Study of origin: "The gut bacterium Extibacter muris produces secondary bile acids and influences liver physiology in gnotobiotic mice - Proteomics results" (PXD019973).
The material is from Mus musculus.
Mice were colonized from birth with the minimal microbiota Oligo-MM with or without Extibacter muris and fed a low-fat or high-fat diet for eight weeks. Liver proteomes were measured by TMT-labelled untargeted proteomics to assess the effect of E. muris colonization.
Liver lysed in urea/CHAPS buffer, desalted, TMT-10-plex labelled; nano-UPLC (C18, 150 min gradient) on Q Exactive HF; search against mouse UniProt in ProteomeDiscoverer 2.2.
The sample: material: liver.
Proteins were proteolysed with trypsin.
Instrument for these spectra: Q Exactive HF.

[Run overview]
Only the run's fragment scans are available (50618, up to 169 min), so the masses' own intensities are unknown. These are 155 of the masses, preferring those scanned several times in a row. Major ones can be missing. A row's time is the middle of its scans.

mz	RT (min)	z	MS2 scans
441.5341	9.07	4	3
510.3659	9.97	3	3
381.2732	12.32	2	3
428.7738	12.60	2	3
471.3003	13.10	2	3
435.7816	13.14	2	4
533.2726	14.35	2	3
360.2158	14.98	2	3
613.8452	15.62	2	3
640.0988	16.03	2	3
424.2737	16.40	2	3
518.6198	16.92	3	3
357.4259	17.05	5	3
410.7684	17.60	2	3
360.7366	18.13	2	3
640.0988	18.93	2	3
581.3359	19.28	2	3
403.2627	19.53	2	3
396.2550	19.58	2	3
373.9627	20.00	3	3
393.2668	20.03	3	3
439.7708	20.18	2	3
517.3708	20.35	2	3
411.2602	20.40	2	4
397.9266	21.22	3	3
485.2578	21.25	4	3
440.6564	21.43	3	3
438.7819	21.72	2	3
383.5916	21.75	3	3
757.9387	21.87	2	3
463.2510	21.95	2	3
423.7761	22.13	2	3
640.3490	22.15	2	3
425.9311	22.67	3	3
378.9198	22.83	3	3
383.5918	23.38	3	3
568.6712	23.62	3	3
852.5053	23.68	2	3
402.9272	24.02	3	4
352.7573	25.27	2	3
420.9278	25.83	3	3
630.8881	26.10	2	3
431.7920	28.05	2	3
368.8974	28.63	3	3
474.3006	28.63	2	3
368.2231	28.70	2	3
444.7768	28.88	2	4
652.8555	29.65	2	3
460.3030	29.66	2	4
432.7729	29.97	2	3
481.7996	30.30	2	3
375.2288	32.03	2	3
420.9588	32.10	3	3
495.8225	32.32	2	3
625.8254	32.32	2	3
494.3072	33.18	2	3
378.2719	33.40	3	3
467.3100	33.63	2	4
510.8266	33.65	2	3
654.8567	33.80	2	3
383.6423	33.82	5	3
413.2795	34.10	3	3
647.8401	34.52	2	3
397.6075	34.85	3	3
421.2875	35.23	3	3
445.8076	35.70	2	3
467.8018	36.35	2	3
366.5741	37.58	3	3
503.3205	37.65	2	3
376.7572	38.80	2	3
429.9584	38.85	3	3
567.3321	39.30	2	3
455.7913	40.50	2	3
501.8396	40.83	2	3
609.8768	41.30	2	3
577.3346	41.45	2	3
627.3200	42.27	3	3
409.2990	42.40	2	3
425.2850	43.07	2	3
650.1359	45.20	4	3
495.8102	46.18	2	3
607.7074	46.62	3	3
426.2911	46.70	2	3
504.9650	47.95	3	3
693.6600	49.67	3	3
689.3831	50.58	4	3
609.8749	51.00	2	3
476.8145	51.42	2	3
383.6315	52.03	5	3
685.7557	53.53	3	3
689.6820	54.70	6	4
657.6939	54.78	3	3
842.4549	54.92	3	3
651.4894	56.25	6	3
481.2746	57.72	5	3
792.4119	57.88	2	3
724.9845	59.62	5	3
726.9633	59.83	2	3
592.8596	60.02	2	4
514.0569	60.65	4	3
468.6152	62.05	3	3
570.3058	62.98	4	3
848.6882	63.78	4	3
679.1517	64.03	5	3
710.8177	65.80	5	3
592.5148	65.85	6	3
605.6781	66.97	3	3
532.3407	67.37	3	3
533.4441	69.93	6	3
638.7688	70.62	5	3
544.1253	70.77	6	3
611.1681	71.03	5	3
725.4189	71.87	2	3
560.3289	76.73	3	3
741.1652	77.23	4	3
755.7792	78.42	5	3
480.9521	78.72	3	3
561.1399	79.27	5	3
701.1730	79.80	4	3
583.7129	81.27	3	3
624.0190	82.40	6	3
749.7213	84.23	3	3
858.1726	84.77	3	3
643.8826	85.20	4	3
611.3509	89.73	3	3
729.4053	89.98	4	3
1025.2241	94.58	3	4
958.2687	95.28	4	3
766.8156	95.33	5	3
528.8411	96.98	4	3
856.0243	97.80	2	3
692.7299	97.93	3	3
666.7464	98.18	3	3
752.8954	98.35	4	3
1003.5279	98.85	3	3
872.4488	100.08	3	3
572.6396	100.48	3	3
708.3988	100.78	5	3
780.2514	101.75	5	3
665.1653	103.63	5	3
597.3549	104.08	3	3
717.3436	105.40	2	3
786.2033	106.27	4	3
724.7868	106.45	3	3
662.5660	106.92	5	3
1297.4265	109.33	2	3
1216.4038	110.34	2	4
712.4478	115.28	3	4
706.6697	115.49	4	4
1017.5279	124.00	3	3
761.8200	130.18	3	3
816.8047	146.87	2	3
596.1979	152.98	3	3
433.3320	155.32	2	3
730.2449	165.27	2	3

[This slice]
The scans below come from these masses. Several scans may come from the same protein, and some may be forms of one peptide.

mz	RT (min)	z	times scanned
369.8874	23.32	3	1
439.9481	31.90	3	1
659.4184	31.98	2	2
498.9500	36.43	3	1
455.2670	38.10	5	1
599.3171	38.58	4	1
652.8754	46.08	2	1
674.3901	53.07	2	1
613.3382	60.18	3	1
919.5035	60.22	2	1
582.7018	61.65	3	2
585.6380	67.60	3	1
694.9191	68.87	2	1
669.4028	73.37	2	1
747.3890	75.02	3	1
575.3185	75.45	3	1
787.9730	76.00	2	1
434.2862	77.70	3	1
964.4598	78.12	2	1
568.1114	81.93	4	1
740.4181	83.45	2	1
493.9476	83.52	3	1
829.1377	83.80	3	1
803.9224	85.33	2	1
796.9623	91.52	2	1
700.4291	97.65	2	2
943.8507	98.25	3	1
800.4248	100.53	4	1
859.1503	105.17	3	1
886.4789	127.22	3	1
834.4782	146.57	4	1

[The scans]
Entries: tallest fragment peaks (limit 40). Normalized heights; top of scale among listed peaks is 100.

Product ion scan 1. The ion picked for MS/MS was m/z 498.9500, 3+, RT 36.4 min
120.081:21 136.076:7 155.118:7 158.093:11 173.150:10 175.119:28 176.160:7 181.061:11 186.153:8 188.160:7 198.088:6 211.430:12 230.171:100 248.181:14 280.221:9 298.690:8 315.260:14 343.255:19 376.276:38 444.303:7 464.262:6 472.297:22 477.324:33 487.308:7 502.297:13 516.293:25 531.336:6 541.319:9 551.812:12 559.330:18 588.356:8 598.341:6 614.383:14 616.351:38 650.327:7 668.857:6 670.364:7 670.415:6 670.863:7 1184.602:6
Assignments:
  120.081 Imm-F
  158.093 y1-NH3
  175.119 y1
  230.171 intact tag
  464.262 y4
  516.293 b5²⁺
  551.812 b6²⁺
  650.327 y6
Best match: [TMT6plex]-K[TMT6plex]EEGEAFAR - 0.99

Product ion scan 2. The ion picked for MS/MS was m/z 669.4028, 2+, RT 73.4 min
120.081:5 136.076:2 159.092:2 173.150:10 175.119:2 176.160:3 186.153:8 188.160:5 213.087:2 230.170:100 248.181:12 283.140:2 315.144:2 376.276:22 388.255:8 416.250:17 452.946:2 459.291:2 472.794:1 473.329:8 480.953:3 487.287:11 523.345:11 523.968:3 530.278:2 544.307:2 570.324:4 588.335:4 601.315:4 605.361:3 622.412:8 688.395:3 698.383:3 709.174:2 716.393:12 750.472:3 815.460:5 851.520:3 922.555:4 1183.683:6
Assignments:
  120.081 Imm-F
  159.092 Imm-W
  230.170 intact tag
  376.276 y1
  388.255 a1
  416.250 b1
  459.291 a2
  487.287 b2
  523.345 y2
  570.324 b3-H2O
  588.335 b3
  622.412 y3
  688.395 a4
  698.383 b4-H2O
  716.393 b4
  750.472 y4
  815.460 b5
  851.520 y5
  922.555 y6
Best match: [TMT6plex]-WATQVFK[TMT6plex] - 0.99

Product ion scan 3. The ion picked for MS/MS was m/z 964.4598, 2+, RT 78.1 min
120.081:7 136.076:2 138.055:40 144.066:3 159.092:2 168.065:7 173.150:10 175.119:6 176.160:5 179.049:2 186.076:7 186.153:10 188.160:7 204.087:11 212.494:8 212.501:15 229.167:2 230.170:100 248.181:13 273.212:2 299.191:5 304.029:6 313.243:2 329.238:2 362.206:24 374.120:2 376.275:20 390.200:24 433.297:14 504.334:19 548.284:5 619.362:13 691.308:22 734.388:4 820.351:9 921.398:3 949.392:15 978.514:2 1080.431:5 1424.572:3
Assignments:
  159.092 Imm-W
  230.170 intact tag
  362.206 a1
  374.120 internal-DEE
  376.275 y1
  390.200 b1
  433.297 y2
  504.334 y3
  548.284 a2
  619.362 y4
  691.308 b3
  734.388 y5
  820.351 b4
  921.398 a5
  949.392 b5
  978.514 y7
  1080.431 b6
Best match: [TMT6plex]-C[Carbamidomethyl]WDEEMLDDAGK[TMT6plex] selected as M+1 - 0.99

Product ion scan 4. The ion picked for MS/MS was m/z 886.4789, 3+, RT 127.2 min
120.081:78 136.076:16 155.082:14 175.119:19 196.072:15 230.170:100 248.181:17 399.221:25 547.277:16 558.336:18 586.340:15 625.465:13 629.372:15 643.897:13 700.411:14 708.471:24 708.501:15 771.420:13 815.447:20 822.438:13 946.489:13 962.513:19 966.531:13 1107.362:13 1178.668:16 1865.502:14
Assignments:
  120.081 Imm-F
  175.119 y1
  230.170 intact tag
  558.336 y6
  586.340 b4
  629.372 y7
  700.411 y8
  815.447 b7
  962.513 b8
  1178.668 y12
Best match: [TMT6plex]-GLGEAGTFLGC[Carbamidomethyl]SVFFAIAAAVAAAR selected as M+1 - 0.90

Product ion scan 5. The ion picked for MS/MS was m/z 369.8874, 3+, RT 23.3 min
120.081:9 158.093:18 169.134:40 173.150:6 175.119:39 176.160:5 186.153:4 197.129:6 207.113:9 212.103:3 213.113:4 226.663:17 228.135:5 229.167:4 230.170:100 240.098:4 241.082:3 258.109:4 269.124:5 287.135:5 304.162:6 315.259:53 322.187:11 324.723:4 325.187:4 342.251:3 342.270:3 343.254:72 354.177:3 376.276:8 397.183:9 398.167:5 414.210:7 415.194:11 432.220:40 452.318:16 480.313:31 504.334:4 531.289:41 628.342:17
Assignments:
  158.093 y1-NH3
  169.134 internal-PV-CO
  175.119 y1
  197.129 internal-PV
  228.135 internal-VQ
  230.170 intact tag
  240.098 internal-QE-H2O
  258.109 internal-QE
  287.135 y2-NH3
  304.162 y2
  315.259 a1
  325.187 internal-PVQ
  343.254 b1
  414.210 y3-H2O
  415.194 y3-NH3
  432.220 y3
  452.318 a2
  480.313 b2
  531.289 y4
  628.342 y5
Best match: [TMT6plex]-IHPVQER - 0.85 or [TMT6plex]-LHPVQER - 0.10
These differ only by I and L, which have the same mass.

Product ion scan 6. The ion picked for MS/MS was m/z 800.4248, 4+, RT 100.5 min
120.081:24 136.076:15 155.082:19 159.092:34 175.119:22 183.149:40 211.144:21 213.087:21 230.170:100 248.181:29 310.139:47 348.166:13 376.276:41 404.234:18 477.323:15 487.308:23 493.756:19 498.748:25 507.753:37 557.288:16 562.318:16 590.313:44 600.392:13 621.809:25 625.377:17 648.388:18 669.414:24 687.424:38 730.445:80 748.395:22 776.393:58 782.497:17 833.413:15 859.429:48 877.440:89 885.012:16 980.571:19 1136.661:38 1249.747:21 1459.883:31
Assignments:
  120.081 Imm-F
  155.082 internal-GP
  159.092 Imm-W
  175.119 y1
  183.149 internal-PI-CO
  211.144 internal-PI
  213.087 internal-PD
  230.170 intact tag
  310.139 internal-PPD
  404.234 b2
  498.748 b6-H2O²⁺
  507.753 b6²⁺
  557.288 b7²⁺
  562.318 a3
  590.313 b3
  621.809 b8²⁺
  625.377 y9²⁺
  730.445 y11²⁺
  748.395 a4
  776.393 b4
  859.429 b5-H2O
  877.440 b5
  885.012 y14²⁺
  980.571 y6
  1136.661 y8
  1249.747 y9
  1459.883 y11
Best match: [TMT6plex]-SSWWTHVEMGPPDPILGVTEAFK[TMT6plex]R - 0.99

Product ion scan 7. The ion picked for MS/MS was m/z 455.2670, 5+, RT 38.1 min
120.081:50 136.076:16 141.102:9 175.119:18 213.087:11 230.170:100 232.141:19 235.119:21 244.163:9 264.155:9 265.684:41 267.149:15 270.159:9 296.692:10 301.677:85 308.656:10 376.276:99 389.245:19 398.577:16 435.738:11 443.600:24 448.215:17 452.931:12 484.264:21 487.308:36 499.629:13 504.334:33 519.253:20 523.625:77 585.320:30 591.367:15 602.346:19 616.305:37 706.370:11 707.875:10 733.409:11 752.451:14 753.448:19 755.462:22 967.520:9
Assignments:
  136.076 Imm-Y
  213.087 internal-DP
  230.170 intact tag
  235.119 internal-PH
  244.163 b2²⁺
  301.677 b3²⁺
  376.276 y1
  398.577 b6³⁺
  452.931 b7³⁺
  487.308 y2-NH3
  504.334 y2
  523.625 b9³⁺
  585.320 b3-NH3
  591.367 y3
  602.346 b3
  733.409 internal-K[TMT6plex]YPD
  967.520 internal-PHK[TMT6plex]YPD
Best match: [TMT6plex]-TRDPHK[TMT6plex]YPDISQK[TMT6plex] - 0.99

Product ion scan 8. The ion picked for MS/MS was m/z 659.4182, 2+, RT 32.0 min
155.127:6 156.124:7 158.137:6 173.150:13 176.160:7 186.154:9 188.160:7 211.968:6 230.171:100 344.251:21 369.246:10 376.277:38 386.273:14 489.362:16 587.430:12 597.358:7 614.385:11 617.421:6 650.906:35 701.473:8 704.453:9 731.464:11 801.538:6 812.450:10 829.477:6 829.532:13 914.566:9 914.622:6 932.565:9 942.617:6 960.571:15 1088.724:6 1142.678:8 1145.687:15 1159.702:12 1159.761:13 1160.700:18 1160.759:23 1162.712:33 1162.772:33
Assignments:
  230.171 intact tag
  376.277 y1
  386.273 b1
  489.362 y2
  597.358 b3-NH3
  614.385 b3
  617.421 y3
  650.906 precursor-NH3²⁺
  704.453 y4
  812.450 b5-NH3
  829.477 b5
  932.565 y6
Best match: [TMT6plex]-RVESQLK[TMT6plex] - 0.99

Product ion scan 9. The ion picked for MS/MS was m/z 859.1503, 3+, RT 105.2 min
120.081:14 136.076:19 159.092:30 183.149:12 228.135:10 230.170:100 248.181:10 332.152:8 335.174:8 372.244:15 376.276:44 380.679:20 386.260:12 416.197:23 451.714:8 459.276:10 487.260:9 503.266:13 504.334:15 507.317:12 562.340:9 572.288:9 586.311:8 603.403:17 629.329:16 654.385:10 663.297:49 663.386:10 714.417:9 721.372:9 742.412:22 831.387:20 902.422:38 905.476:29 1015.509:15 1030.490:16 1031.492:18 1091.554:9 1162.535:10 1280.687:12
Assignments:
  136.076 Imm-Y
  159.092 Imm-W
  230.170 intact tag
  372.244 b2
  376.276 y1
  504.334 y2
  603.403 y3
  629.329 b4
  714.417 a5
  742.412 b5
  905.476 b6
  1091.554 b7
Best match: [TMT6plex]-AAPC[Carbamidomethyl]IYWLPLTESQIVQK[TMT6plex] - 0.90

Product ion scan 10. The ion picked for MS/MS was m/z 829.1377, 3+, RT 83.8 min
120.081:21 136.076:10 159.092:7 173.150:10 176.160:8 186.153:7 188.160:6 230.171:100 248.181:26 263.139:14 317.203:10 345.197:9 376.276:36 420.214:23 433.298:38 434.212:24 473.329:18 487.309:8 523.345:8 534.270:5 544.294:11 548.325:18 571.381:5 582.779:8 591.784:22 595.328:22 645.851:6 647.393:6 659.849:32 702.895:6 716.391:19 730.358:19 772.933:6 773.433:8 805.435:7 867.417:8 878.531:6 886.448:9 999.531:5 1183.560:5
Assignments:
  120.081 Imm-F
  230.171 intact tag
  317.203 b1
  376.276 y1
  433.298 y2
  548.325 y3
  595.328 b7²⁺
  647.393 y4
  659.849 b8²⁺
  716.391 b9²⁺
  772.933 b10²⁺
  773.433 b10²⁺ M+1
Best match: [TMT6plex]-SPSK[TMT6plex]ESDELIFFVN[Deamidated]GK[TMT6plex] - 0.90

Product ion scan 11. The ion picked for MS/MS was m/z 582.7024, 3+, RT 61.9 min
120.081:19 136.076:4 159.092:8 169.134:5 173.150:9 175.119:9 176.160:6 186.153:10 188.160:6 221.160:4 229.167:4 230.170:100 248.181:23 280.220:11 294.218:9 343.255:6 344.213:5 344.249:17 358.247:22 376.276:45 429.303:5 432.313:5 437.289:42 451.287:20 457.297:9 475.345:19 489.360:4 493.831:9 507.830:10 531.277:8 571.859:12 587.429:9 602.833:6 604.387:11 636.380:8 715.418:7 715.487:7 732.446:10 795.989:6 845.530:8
Assignments:
  159.092 Imm-W
  230.170 intact tag
  294.218 b1²⁺
  358.247 b2²⁺
  376.276 y1
  451.287 b3²⁺
  475.345 y2
  507.830 b4²⁺
  571.859 b5²⁺
  587.429 b1
  604.387 y3
  636.380 b6²⁺
  715.418 y4-NH3
  715.487 b2
  732.446 y4
  845.530 y5
Best match: [TMT6plex]-K[TMT6plex]QWLQEVK[TMT6plex] - 0.99

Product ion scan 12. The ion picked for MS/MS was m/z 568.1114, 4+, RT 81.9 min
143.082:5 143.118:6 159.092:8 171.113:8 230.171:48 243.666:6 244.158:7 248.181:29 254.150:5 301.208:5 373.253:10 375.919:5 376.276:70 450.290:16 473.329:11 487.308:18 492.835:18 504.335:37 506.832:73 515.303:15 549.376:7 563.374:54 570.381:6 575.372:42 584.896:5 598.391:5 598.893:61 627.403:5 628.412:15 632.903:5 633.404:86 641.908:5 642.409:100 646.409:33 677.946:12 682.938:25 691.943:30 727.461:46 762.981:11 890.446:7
Assignments:
  143.082 internal-AA
  143.118 internal-GL-CO
  171.113 internal-GL
  230.171 intact tag
  244.158 y2-NH3²⁺
  301.208 b1
  373.253 b3²⁺
  376.276 y1
  450.290 b5²⁺
  487.308 y2-NH3
  504.335 y2
  506.832 b6²⁺
  563.374 b7²⁺
  575.372 y3
  598.893 b8²⁺
  633.404 b9-H2O²⁺
  642.409 b9²⁺
  646.409 y4
  682.938 b10-H2O²⁺
  691.943 b10²⁺
  727.461 b11²⁺
  762.981 b12²⁺
Best match: [TMT6plex]-ASK[TMT6plex]PGLLASVAAVAAQK[TMT6plex] - 0.99

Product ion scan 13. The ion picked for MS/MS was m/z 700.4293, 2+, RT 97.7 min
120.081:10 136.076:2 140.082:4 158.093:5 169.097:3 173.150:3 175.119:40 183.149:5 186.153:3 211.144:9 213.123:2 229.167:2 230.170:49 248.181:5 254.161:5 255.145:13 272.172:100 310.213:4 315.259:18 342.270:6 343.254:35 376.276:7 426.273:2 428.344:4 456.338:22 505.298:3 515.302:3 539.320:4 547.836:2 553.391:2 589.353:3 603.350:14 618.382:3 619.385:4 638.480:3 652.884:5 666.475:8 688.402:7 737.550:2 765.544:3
Assignments:
  120.081 Imm-F
  158.093 y1-NH3
  175.119 y1
  183.149 internal-LP-CO
  211.144 internal-LP
  230.170 intact tag
  254.161 y2-H2O
  255.145 y2-NH3
  272.172 y2
  310.213 internal-PLV
  315.259 a1
  343.254 b1
  428.344 a2
  456.338 b2
  553.391 b3
  638.480 a4
  666.475 b4
  737.550 a5
  765.544 b5
Best match: [TMT6plex]-ILPLVFTDPR - 0.99

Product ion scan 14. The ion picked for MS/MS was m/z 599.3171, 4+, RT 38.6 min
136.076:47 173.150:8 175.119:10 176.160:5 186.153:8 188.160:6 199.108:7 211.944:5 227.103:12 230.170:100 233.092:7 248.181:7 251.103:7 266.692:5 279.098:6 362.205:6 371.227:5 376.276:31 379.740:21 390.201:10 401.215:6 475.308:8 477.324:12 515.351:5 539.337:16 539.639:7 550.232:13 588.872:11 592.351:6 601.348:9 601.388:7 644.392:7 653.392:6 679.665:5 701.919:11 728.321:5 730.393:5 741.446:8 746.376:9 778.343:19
Assignments:
  230.170 intact tag
  266.692 y2²⁺
  362.205 a1
  371.227 y4-NH3²⁺
  376.276 y1
  379.740 y4²⁺
  390.201 b1
  515.351 y2-NH3
  539.639 y9³⁺
  550.232 b2
  601.348 internal-EK[TMT6plex]N
  644.392 y3-NH3
  730.393 internal-EEK[TMT6plex]N
  741.446 y4-NH3
  778.343 b4
Best match: [TMT6plex]-C[Carbamidomethyl]C[Carbamidomethyl]LDEEK[TMT6plex]NEPERK[TMT6plex] - 0.99

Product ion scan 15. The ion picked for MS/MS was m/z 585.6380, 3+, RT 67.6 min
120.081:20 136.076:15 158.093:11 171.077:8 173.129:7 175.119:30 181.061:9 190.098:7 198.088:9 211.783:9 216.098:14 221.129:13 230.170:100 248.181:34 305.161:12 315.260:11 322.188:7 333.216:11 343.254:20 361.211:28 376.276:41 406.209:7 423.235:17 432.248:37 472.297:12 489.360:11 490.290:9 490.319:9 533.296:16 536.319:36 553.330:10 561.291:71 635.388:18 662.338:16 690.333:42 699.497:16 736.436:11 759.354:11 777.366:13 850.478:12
Assignments:
  120.081 Imm-F
  158.093 y1-NH3
  175.119 y1
  198.088 internal-SQ-H2O
  216.098 internal-SQ
  230.170 intact tag
  305.161 y2-NH3
  322.188 y2
  333.216 a1
  361.211 b1
  406.209 y3-NH3
  423.235 y3
  432.248 b2
  536.319 y4
  561.291 b3
  635.388 y5
  662.338 a4
  690.333 b4
  736.436 y6
  759.354 b5-H2O
  777.366 b5
  850.478 y7
Best match: [TMT6plex]-MAEESQNTVLTFR - 0.99

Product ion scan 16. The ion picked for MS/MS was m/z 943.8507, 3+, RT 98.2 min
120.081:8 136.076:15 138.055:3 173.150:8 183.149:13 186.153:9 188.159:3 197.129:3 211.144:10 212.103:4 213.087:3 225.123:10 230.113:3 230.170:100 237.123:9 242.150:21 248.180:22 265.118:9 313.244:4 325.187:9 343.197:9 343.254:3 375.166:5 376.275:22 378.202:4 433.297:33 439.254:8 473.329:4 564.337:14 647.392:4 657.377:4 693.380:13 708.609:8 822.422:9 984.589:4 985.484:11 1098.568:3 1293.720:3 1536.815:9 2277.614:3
Assignments:
  136.076 Imm-Y
  183.149 internal-PI-CO
  211.144 internal-PI
  212.103 internal-QT-H2O
  225.123 b2-NH3
  230.113 internal-QT
  230.170 intact tag
  237.123 internal-TY-CO
  242.150 b2
  265.118 internal-TY
  325.187 b3-H2O
  343.197 b3
  376.275 y1
  378.202 internal-TYL
  433.297 y2
  439.254 internal-PIID
  564.337 y3
  693.380 y4
  822.422 y5
  985.484 y6
  1098.568 y7
  1293.720 b9
  1536.815 y11
Best match: IQTYLESTK[TMT6plex]PIIDLYEEMGK[TMT6plex] - 0.99

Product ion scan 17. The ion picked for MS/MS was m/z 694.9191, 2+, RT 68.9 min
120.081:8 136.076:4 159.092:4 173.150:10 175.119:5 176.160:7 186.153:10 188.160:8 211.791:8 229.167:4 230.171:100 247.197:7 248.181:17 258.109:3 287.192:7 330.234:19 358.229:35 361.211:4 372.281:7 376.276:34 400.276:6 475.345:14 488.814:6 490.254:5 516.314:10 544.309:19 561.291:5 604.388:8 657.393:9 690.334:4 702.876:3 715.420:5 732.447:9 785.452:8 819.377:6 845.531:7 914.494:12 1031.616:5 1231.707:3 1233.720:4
Compared with scan 11, this peptide measures about 357.26 Da lighter. Shared peaks include that scan's y1, y2, y3, y4 and y5. Shifted by that mass: scan 11's b2 to 358.229 (b1 here).
Assignments:
  159.092 Imm-W
  230.171 intact tag
  258.109 internal-QE
  330.234 a1
  358.229 b1
  376.276 y1
  475.345 y2
  516.314 y6²⁺
  544.309 b2
  604.388 y3
  657.393 b3
  715.420 y4-NH3
  732.447 y4
  785.452 b4
  845.531 y5
  914.494 b5
  1031.616 y6
Best match: [TMT6plex]-QWLQEVK[TMT6plex] - 0.99

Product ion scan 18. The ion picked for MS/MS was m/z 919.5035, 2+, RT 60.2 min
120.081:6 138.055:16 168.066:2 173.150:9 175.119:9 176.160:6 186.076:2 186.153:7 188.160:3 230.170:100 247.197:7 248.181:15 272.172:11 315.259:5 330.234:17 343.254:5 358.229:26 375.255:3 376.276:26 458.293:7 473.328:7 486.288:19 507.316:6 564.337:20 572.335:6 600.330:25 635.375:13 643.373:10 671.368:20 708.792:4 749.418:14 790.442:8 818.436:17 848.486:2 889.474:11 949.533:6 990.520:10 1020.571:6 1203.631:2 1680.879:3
Assignments:
  120.081 Imm-F
  230.170 intact tag
  330.234 a1
  358.229 b1
  376.276 y1
  458.293 a2
  486.288 b2
  507.316 y2
  564.337 y3
  572.335 a3
  600.330 b3
  635.375 y4
  643.373 a4
  671.368 b4
  749.418 y5
  790.442 a5
  818.436 b5
  848.486 y6
  889.474 b6
  949.533 y7
  990.520 b7
  1020.571 y8
  1203.631 b9
Best match: [TMT6plex]-QQNAFATVNAGMK[TMT6plex] - 0.99

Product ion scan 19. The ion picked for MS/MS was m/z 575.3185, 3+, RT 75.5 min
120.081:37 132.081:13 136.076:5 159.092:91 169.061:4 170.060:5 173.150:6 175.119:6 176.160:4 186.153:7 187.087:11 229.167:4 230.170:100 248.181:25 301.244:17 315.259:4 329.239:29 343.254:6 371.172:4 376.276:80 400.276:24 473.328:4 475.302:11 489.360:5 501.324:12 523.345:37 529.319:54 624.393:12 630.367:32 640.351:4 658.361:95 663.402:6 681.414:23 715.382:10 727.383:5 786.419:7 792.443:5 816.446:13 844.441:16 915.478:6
Assignments:
  120.081 Imm-F
  159.092 Imm-W
  230.170 intact tag
  301.244 a1
  329.239 b1
  376.276 y1
  400.276 b2
  501.324 a3
  523.345 y2
  529.319 b3
  624.393 y3
  630.367 a4
  640.351 b4-H2O
  658.361 b4
  663.402 y4-H2O
  681.414 y4
  792.443 y5-NH3
  816.446 a5
  844.441 b5
  915.478 b6
Best match: [TMT6plex]-VAEEWAQGTFK[TMT6plex] - 0.99

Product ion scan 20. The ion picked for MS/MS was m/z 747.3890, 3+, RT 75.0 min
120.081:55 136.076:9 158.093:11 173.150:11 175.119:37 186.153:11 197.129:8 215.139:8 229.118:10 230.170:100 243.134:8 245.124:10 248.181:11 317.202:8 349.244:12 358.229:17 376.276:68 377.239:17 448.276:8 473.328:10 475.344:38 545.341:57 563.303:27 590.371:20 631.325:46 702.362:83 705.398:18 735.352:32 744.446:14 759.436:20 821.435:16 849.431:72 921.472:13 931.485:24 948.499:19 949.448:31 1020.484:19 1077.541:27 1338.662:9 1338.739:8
Assignments:
  120.081 Imm-F
  215.139 internal-EL-CO
  229.118 internal-VE
  230.170 intact tag
  243.134 internal-EL
  358.229 b1
  376.276 y1
  475.344 y2
  590.371 y3
  631.325 b4
  702.362 b5
  705.398 y4
  821.435 a6
  849.431 b6
  921.472 y6
  948.499 b7
  1077.541 b8
Best match: [TMT6plex]-QSGEAFVELESEDDVK[TMT6plex] - 0.90

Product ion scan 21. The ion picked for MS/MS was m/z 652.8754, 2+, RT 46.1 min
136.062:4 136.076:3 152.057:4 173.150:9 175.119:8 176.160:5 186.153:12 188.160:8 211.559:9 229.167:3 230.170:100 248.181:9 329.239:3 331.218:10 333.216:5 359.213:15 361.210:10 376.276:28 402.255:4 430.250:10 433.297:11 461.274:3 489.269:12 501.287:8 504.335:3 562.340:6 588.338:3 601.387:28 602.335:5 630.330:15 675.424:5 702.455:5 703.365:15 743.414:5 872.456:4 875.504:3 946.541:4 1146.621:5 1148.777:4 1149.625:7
Assignments:
  230.170 intact tag
  331.218 a1
  359.213 b1
  376.276 y1
  402.255 a2
  430.250 b2
  433.297 y2
  501.287 b3
  562.340 y3
  602.335 a4
  630.330 b4
  675.424 y4
  743.414 b5
  872.456 b6
  875.504 y6
  946.541 y7
Best match: [TMT6plex]-EAAELEGK[TMT6plex] - 0.99

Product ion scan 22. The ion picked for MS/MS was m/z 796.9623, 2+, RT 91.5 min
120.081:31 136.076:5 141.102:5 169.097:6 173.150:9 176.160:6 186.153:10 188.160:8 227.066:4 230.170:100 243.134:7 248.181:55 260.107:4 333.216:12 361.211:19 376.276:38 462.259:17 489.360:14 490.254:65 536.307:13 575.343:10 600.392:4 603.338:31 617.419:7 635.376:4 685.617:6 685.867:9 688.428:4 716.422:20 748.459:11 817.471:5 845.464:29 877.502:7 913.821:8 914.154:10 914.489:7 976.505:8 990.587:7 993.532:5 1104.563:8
Assignments:
  230.170 intact tag
  243.134 internal-EI
  260.107 internal-MQ
  333.216 a1
  361.211 b1
  376.276 y1
  462.259 a2
  489.360 y2
  490.254 b2
  575.343 a3
  600.392 y3-NH3
  603.338 b3
  617.419 y3
  688.428 a4
  716.422 b4
  748.459 y4
  817.471 a5
  845.464 b5
  877.502 y5
  976.505 b6
  990.587 y6
  1104.563 b7
Best match: [TMT6plex]-MEILEMQLK[TMT6plex] - 0.99

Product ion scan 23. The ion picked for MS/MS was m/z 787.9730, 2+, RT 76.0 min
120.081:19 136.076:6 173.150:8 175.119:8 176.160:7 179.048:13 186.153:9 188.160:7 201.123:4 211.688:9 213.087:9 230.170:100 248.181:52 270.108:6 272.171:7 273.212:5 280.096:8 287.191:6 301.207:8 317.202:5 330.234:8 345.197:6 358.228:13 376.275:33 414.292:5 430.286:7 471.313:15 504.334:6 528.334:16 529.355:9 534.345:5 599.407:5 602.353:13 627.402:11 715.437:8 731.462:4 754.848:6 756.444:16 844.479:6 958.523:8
Assignments:
  230.170 intact tag
  287.191 b1
  330.234 a2
  358.228 b2
  376.275 y1
  471.313 b3
  504.334 y2
  599.407 y3-H2O
  602.353 b4
  715.437 b5
  731.462 y4
  844.479 b6
  958.523 b7
Best match: [TMT6plex]-GALMLENLQK[TMT6plex] - 0.99

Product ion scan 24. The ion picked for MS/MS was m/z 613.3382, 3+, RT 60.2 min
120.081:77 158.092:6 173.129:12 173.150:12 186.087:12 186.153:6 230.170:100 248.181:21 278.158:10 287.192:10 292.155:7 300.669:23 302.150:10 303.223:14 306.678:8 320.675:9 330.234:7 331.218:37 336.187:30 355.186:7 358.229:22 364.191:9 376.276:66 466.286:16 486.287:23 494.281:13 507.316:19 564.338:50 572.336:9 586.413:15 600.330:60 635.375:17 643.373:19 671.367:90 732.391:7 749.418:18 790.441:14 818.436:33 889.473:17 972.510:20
The same neutral mass as scan 18, at another charge and at about the same time. The peaks in common include that scan's b4, b5, b6, y1, y2, y3, y4 and y5.
Assignments:
  120.081 Imm-F
  158.092 internal-NA-CO
  186.087 internal-NA
  230.170 intact tag
  330.234 a1
  358.229 b1
  376.276 y1
  486.287 b2
  507.316 y2
  564.338 y3
  572.336 a3
  600.330 b3
  635.375 y4
  643.373 a4
  671.367 b4
  732.391 y5-NH3
  749.418 y5
  790.441 a5
  818.436 b5
  889.473 b6
  972.510 b7-H2O
Best match: [TMT6plex]-QQNAFATVNAGMK[TMT6plex] - 0.99

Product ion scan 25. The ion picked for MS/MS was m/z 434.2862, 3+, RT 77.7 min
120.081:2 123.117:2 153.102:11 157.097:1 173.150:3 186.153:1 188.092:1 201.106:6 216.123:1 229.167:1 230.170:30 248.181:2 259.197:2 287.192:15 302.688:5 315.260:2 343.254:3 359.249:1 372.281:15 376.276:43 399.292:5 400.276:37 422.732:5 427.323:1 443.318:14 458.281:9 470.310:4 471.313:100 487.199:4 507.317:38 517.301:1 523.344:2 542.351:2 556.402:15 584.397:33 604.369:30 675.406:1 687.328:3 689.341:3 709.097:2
Assignments:
  230.170 intact tag
  259.197 a1
  287.192 b1
  302.688 y3²⁺
  359.249 y1-NH3
  372.281 a2
  376.276 y1
  400.276 b2
  443.318 a3
  471.313 b3
  507.317 y2
  556.402 a4
  584.397 b4
  604.369 y3
Best match: [TMT6plex]-GIAIIPMK[TMT6plex] - 0.99

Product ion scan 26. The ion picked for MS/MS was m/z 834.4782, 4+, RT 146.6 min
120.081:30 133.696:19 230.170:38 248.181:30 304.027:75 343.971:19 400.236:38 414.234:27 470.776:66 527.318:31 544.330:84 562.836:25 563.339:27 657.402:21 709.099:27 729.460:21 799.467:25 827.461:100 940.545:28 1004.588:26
Assignments:
  120.081 Imm-F
  230.170 intact tag
  544.330 b4
  729.460 y6
  799.467 a6
  827.461 b6
  940.545 b7
  1004.588 y8
Best match: [TMT6plex]-ASVGPWLLALFIFVVC[Carbamidomethyl]GSAIFQIIQSIR - 0.60

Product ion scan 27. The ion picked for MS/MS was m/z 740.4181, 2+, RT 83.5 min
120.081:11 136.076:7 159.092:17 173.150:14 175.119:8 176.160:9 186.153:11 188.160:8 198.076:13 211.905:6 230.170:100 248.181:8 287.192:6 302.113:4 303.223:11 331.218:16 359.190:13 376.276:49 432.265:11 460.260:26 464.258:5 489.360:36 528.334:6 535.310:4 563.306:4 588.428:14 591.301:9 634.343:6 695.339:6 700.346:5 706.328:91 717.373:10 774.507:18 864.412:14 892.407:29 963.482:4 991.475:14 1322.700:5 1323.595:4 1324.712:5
Assignments:
  159.092 Imm-W
  230.170 intact tag
  302.113 internal-DW
  303.223 a1
  331.218 b1
  376.276 y1
  432.265 a2
  460.260 b2
  489.360 y2
  563.306 a3
  588.428 y3
  591.301 b3
  706.328 b4
  774.507 y4
  864.412 a5
  892.407 b5
  963.482 a6
  991.475 b6
Best match: [TMT6plex]-TEMDWVLK[TMT6plex] - 0.99

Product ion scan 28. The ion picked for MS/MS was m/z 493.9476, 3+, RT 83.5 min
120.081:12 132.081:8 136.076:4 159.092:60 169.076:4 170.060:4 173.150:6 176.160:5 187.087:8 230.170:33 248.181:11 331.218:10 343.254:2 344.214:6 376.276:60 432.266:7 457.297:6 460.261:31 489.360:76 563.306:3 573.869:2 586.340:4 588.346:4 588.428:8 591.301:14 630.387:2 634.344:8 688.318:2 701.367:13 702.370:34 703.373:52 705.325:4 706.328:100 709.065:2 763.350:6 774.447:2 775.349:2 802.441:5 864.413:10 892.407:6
The same neutral mass as scan 27, at another charge and at about the same time. The peaks in common include scan 27's b1, b2, b3, b4, b5, y1, y2 and y3.
Assignments:
  159.092 Imm-W
  230.170 intact tag
  331.218 b1
  376.276 y1
  432.266 a2
  460.261 b2
  489.360 y2
  563.306 a3
  588.428 y3
  591.301 b3
  688.318 b4-H2O
  706.328 b4
  864.413 a5
  892.407 b5
Best match: [TMT6plex]-TEMDWVLK[TMT6plex] - 0.99

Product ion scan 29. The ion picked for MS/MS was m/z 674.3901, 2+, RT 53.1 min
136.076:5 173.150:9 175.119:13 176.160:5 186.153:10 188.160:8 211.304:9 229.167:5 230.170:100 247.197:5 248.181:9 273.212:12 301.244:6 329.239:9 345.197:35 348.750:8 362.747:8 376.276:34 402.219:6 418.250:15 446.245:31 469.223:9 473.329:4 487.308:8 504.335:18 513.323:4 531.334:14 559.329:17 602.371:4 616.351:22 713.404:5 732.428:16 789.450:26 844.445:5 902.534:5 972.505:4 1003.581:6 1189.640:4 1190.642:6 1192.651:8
Assignments:
  230.170 intact tag
  345.197 b1
  376.276 y1
  418.250 a2
  446.245 b2
  487.308 y2-NH3
  504.335 y2
  531.334 a3
  559.329 b3
  616.351 b4
  713.404 b5
  732.428 y4
  789.450 y5
  844.445 b6
  902.534 y6
  972.505 b7
  1003.581 y7
Best match: [TMT6plex]-DTLGPMQK[TMT6plex] - 0.99

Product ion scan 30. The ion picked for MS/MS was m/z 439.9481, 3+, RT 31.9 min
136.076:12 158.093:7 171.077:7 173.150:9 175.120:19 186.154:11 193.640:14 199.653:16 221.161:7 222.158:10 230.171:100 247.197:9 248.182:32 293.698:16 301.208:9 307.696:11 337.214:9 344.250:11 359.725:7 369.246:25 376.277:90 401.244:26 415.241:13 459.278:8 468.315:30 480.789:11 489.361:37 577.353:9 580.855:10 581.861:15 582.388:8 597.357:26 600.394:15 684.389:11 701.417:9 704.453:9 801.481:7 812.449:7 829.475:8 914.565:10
Same neutral mass as scan 8, in a different charge state and at about the same time. The peaks in common include that scan's b5, y1, y2 and y4.
Assignments:
  193.640 b1²⁺
  230.171 intact tag
  307.696 b3²⁺
  376.277 y1
  415.241 b5²⁺
  468.315 b2-NH3
  489.361 y2
  597.357 b3-NH3
  600.394 y3-NH3
  684.389 b4-NH3
  701.417 b4
  704.453 y4
  801.481 a5
  812.449 b5-NH3
  829.475 b5
Best match: [TMT6plex]-RVESQLK[TMT6plex] - 0.99

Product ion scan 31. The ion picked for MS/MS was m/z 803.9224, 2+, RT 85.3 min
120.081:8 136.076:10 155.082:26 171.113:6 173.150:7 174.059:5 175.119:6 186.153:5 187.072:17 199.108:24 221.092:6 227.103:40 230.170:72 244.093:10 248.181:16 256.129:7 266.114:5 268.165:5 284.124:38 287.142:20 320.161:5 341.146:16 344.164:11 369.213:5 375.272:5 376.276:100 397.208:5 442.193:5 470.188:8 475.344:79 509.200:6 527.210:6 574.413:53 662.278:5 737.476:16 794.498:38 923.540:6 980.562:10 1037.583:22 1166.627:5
Assignments:
  136.076 Imm-Y
  155.082 internal-GP
  171.113 internal-LG
  174.059 b1
  187.072 internal-EG
  199.108 internal-PE-CO
  221.092 internal-GY
  227.103 internal-PE
  230.170 intact tag
  244.093 internal-EGG
  266.114 internal-GPE-H2O
  268.165 internal-LGP
  284.124 internal-GPE
  287.142 b2
  320.161 internal-GYV
  341.146 internal-GPEG
  344.164 b3
  376.276 y1
  397.208 internal-LGPE
  470.188 internal-PEGGE
  475.344 y2
  527.210 internal-PEGGEG
  574.413 y3
  737.476 y4
  794.498 y5
  923.540 y6
  980.562 y7
  1037.583 y8
  1166.627 y9
Best match: [Acetyl]-MLGPEGGEGYVVK[TMT6plex] - 0.99

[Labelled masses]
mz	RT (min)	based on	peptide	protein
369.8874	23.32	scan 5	[TMT6plex]-IHPVQER	Aox3 (or a close relative)
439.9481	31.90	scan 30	[TMT6plex]-RVESQLK[TMT6plex]	Got2
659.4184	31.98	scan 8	[TMT6plex]-RVESQLK[TMT6plex]	Got2
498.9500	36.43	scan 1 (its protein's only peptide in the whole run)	[TMT6plex]-K[TMT6plex]EEGEAFAR	Rab2a (rests on one peptide)
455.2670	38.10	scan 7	[TMT6plex]-TRDPHK[TMT6plex]YPDISQK[TMT6plex]	Aox3
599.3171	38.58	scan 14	[TMT6plex]-C[Carbamidomethyl]C[Carbamidomethyl]LDEEK[TMT6plex]NEPERK[TMT6plex]	Aox3
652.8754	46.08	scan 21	[TMT6plex]-EAAELEGK[TMT6plex]	a variant or close relative of Acin1
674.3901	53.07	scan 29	[TMT6plex]-DTLGPMQK[TMT6plex]	Eif3g
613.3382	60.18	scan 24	[TMT6plex]-QQNAFATVNAGMK[TMT6plex]	Aox3
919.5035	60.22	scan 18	[TMT6plex]-QQNAFATVNAGMK[TMT6plex]	Aox3
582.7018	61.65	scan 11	[TMT6plex]-K[TMT6plex]QWLQEVK[TMT6plex]	Got2
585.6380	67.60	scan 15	[TMT6plex]-MAEESQNTVLTFR	Aox3
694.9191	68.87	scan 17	[TMT6plex]-QWLQEVK[TMT6plex]	Got2
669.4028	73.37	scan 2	[TMT6plex]-WATQVFK[TMT6plex]	Fmo5 (or a close relative)
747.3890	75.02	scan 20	[TMT6plex]-QSGEAFVELESEDDVK[TMT6plex]	Hnrnpf
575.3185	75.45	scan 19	[TMT6plex]-VAEEWAQGTFK[TMT6plex]	Asl
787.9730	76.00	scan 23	[TMT6plex]-GALMLENLQK[TMT6plex]	Acin1
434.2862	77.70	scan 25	[TMT6plex]-GIAIIPMK[TMT6plex]	Aox3
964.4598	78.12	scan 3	[TMT6plex]-C[Carbamidomethyl]WDEEMLDDAGK[TMT6plex] selected as M+1	Aox3
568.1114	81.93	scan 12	[TMT6plex]-ASK[TMT6plex]PGLLASVAAVAAQK[TMT6plex]	Aox3
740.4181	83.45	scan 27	[TMT6plex]-TEMDWVLK[TMT6plex]	Hnrnpf
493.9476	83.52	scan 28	[TMT6plex]-TEMDWVLK[TMT6plex]	Hnrnpf
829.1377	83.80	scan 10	[TMT6plex]-SPSK[TMT6plex]ESDELIFFVN[Deamidated]GK[TMT6plex]	Aox3
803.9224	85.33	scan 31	[Acetyl]-MLGPEGGEGYVVK[TMT6plex]	Hnrnpf
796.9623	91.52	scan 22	[TMT6plex]-MEILEMQLK[TMT6plex]	Tpm4
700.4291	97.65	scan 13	[TMT6plex]-ILPLVFTDPR	Fmo5
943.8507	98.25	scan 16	IQTYLESTK[TMT6plex]PIIDLYEEMGK[TMT6plex]	Cmpk1
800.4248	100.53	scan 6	[TMT6plex]-SSWWTHVEMGPPDPILGVTEAFK[TMT6plex]R	Got2
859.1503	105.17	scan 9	[TMT6plex]-AAPC[Carbamidomethyl]IYWLPLTESQIVQK[TMT6plex]	Acin1
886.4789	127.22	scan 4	[TMT6plex]-GLGEAGTFLGC[Carbamidomethyl]SVFFAIAAAVAAAR selected as M+1	Aox3
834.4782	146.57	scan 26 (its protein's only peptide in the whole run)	[TMT6plex]-ASVGPWLLALFIFVVC[Carbamidomethyl]GSAIFQIIQSIR (uncertain)	Serp1, if the peptide is right (rests on one peptide)

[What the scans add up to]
- Scans 2 and 13: 2 peptides of Flavin-containing monooxygenase 5 (Fmo5, P97872). These scans cover residues 388-394 and 449-458 of its 533 residues. 1 of the peptides could also come from a close relative.
- Scans 3, 4, 5, 7, 10, 12, 14, 15, 18, 24 and 25: 10 peptides of Aldehyde oxidase 3 (Aox3, G3X982). These scans cover residues 2-17, 102-108, 182-194, 225-237, 434-446, 484-495, 536-548, 807-823, 1002-1009 and 1263-1287 of its 1335 residues. 1 of the peptides could also come from a close relative.
- Scans 6, 8, 11, 17 and 30: 4 peptides of Aspartate aminotransferase, mitochondrial (Got2, P05202). These scans cover residues 30-53, 303-309 and 338-345 of its 430 residues.
- Scans 9, 21 and 23: 3 peptides of Apoptotic chromatin condensation inducer in the nucleus (Acin1, Q9JIX8) or of its close relatives.
- Scans 20, 27, 28 and 31: 3 peptides of Heterogeneous nuclear ribonucleoprotein F (Hnrnpf, Q9Z2X1). These scans cover residues 2-14, 53-68 and 91-98 of its 415 residues.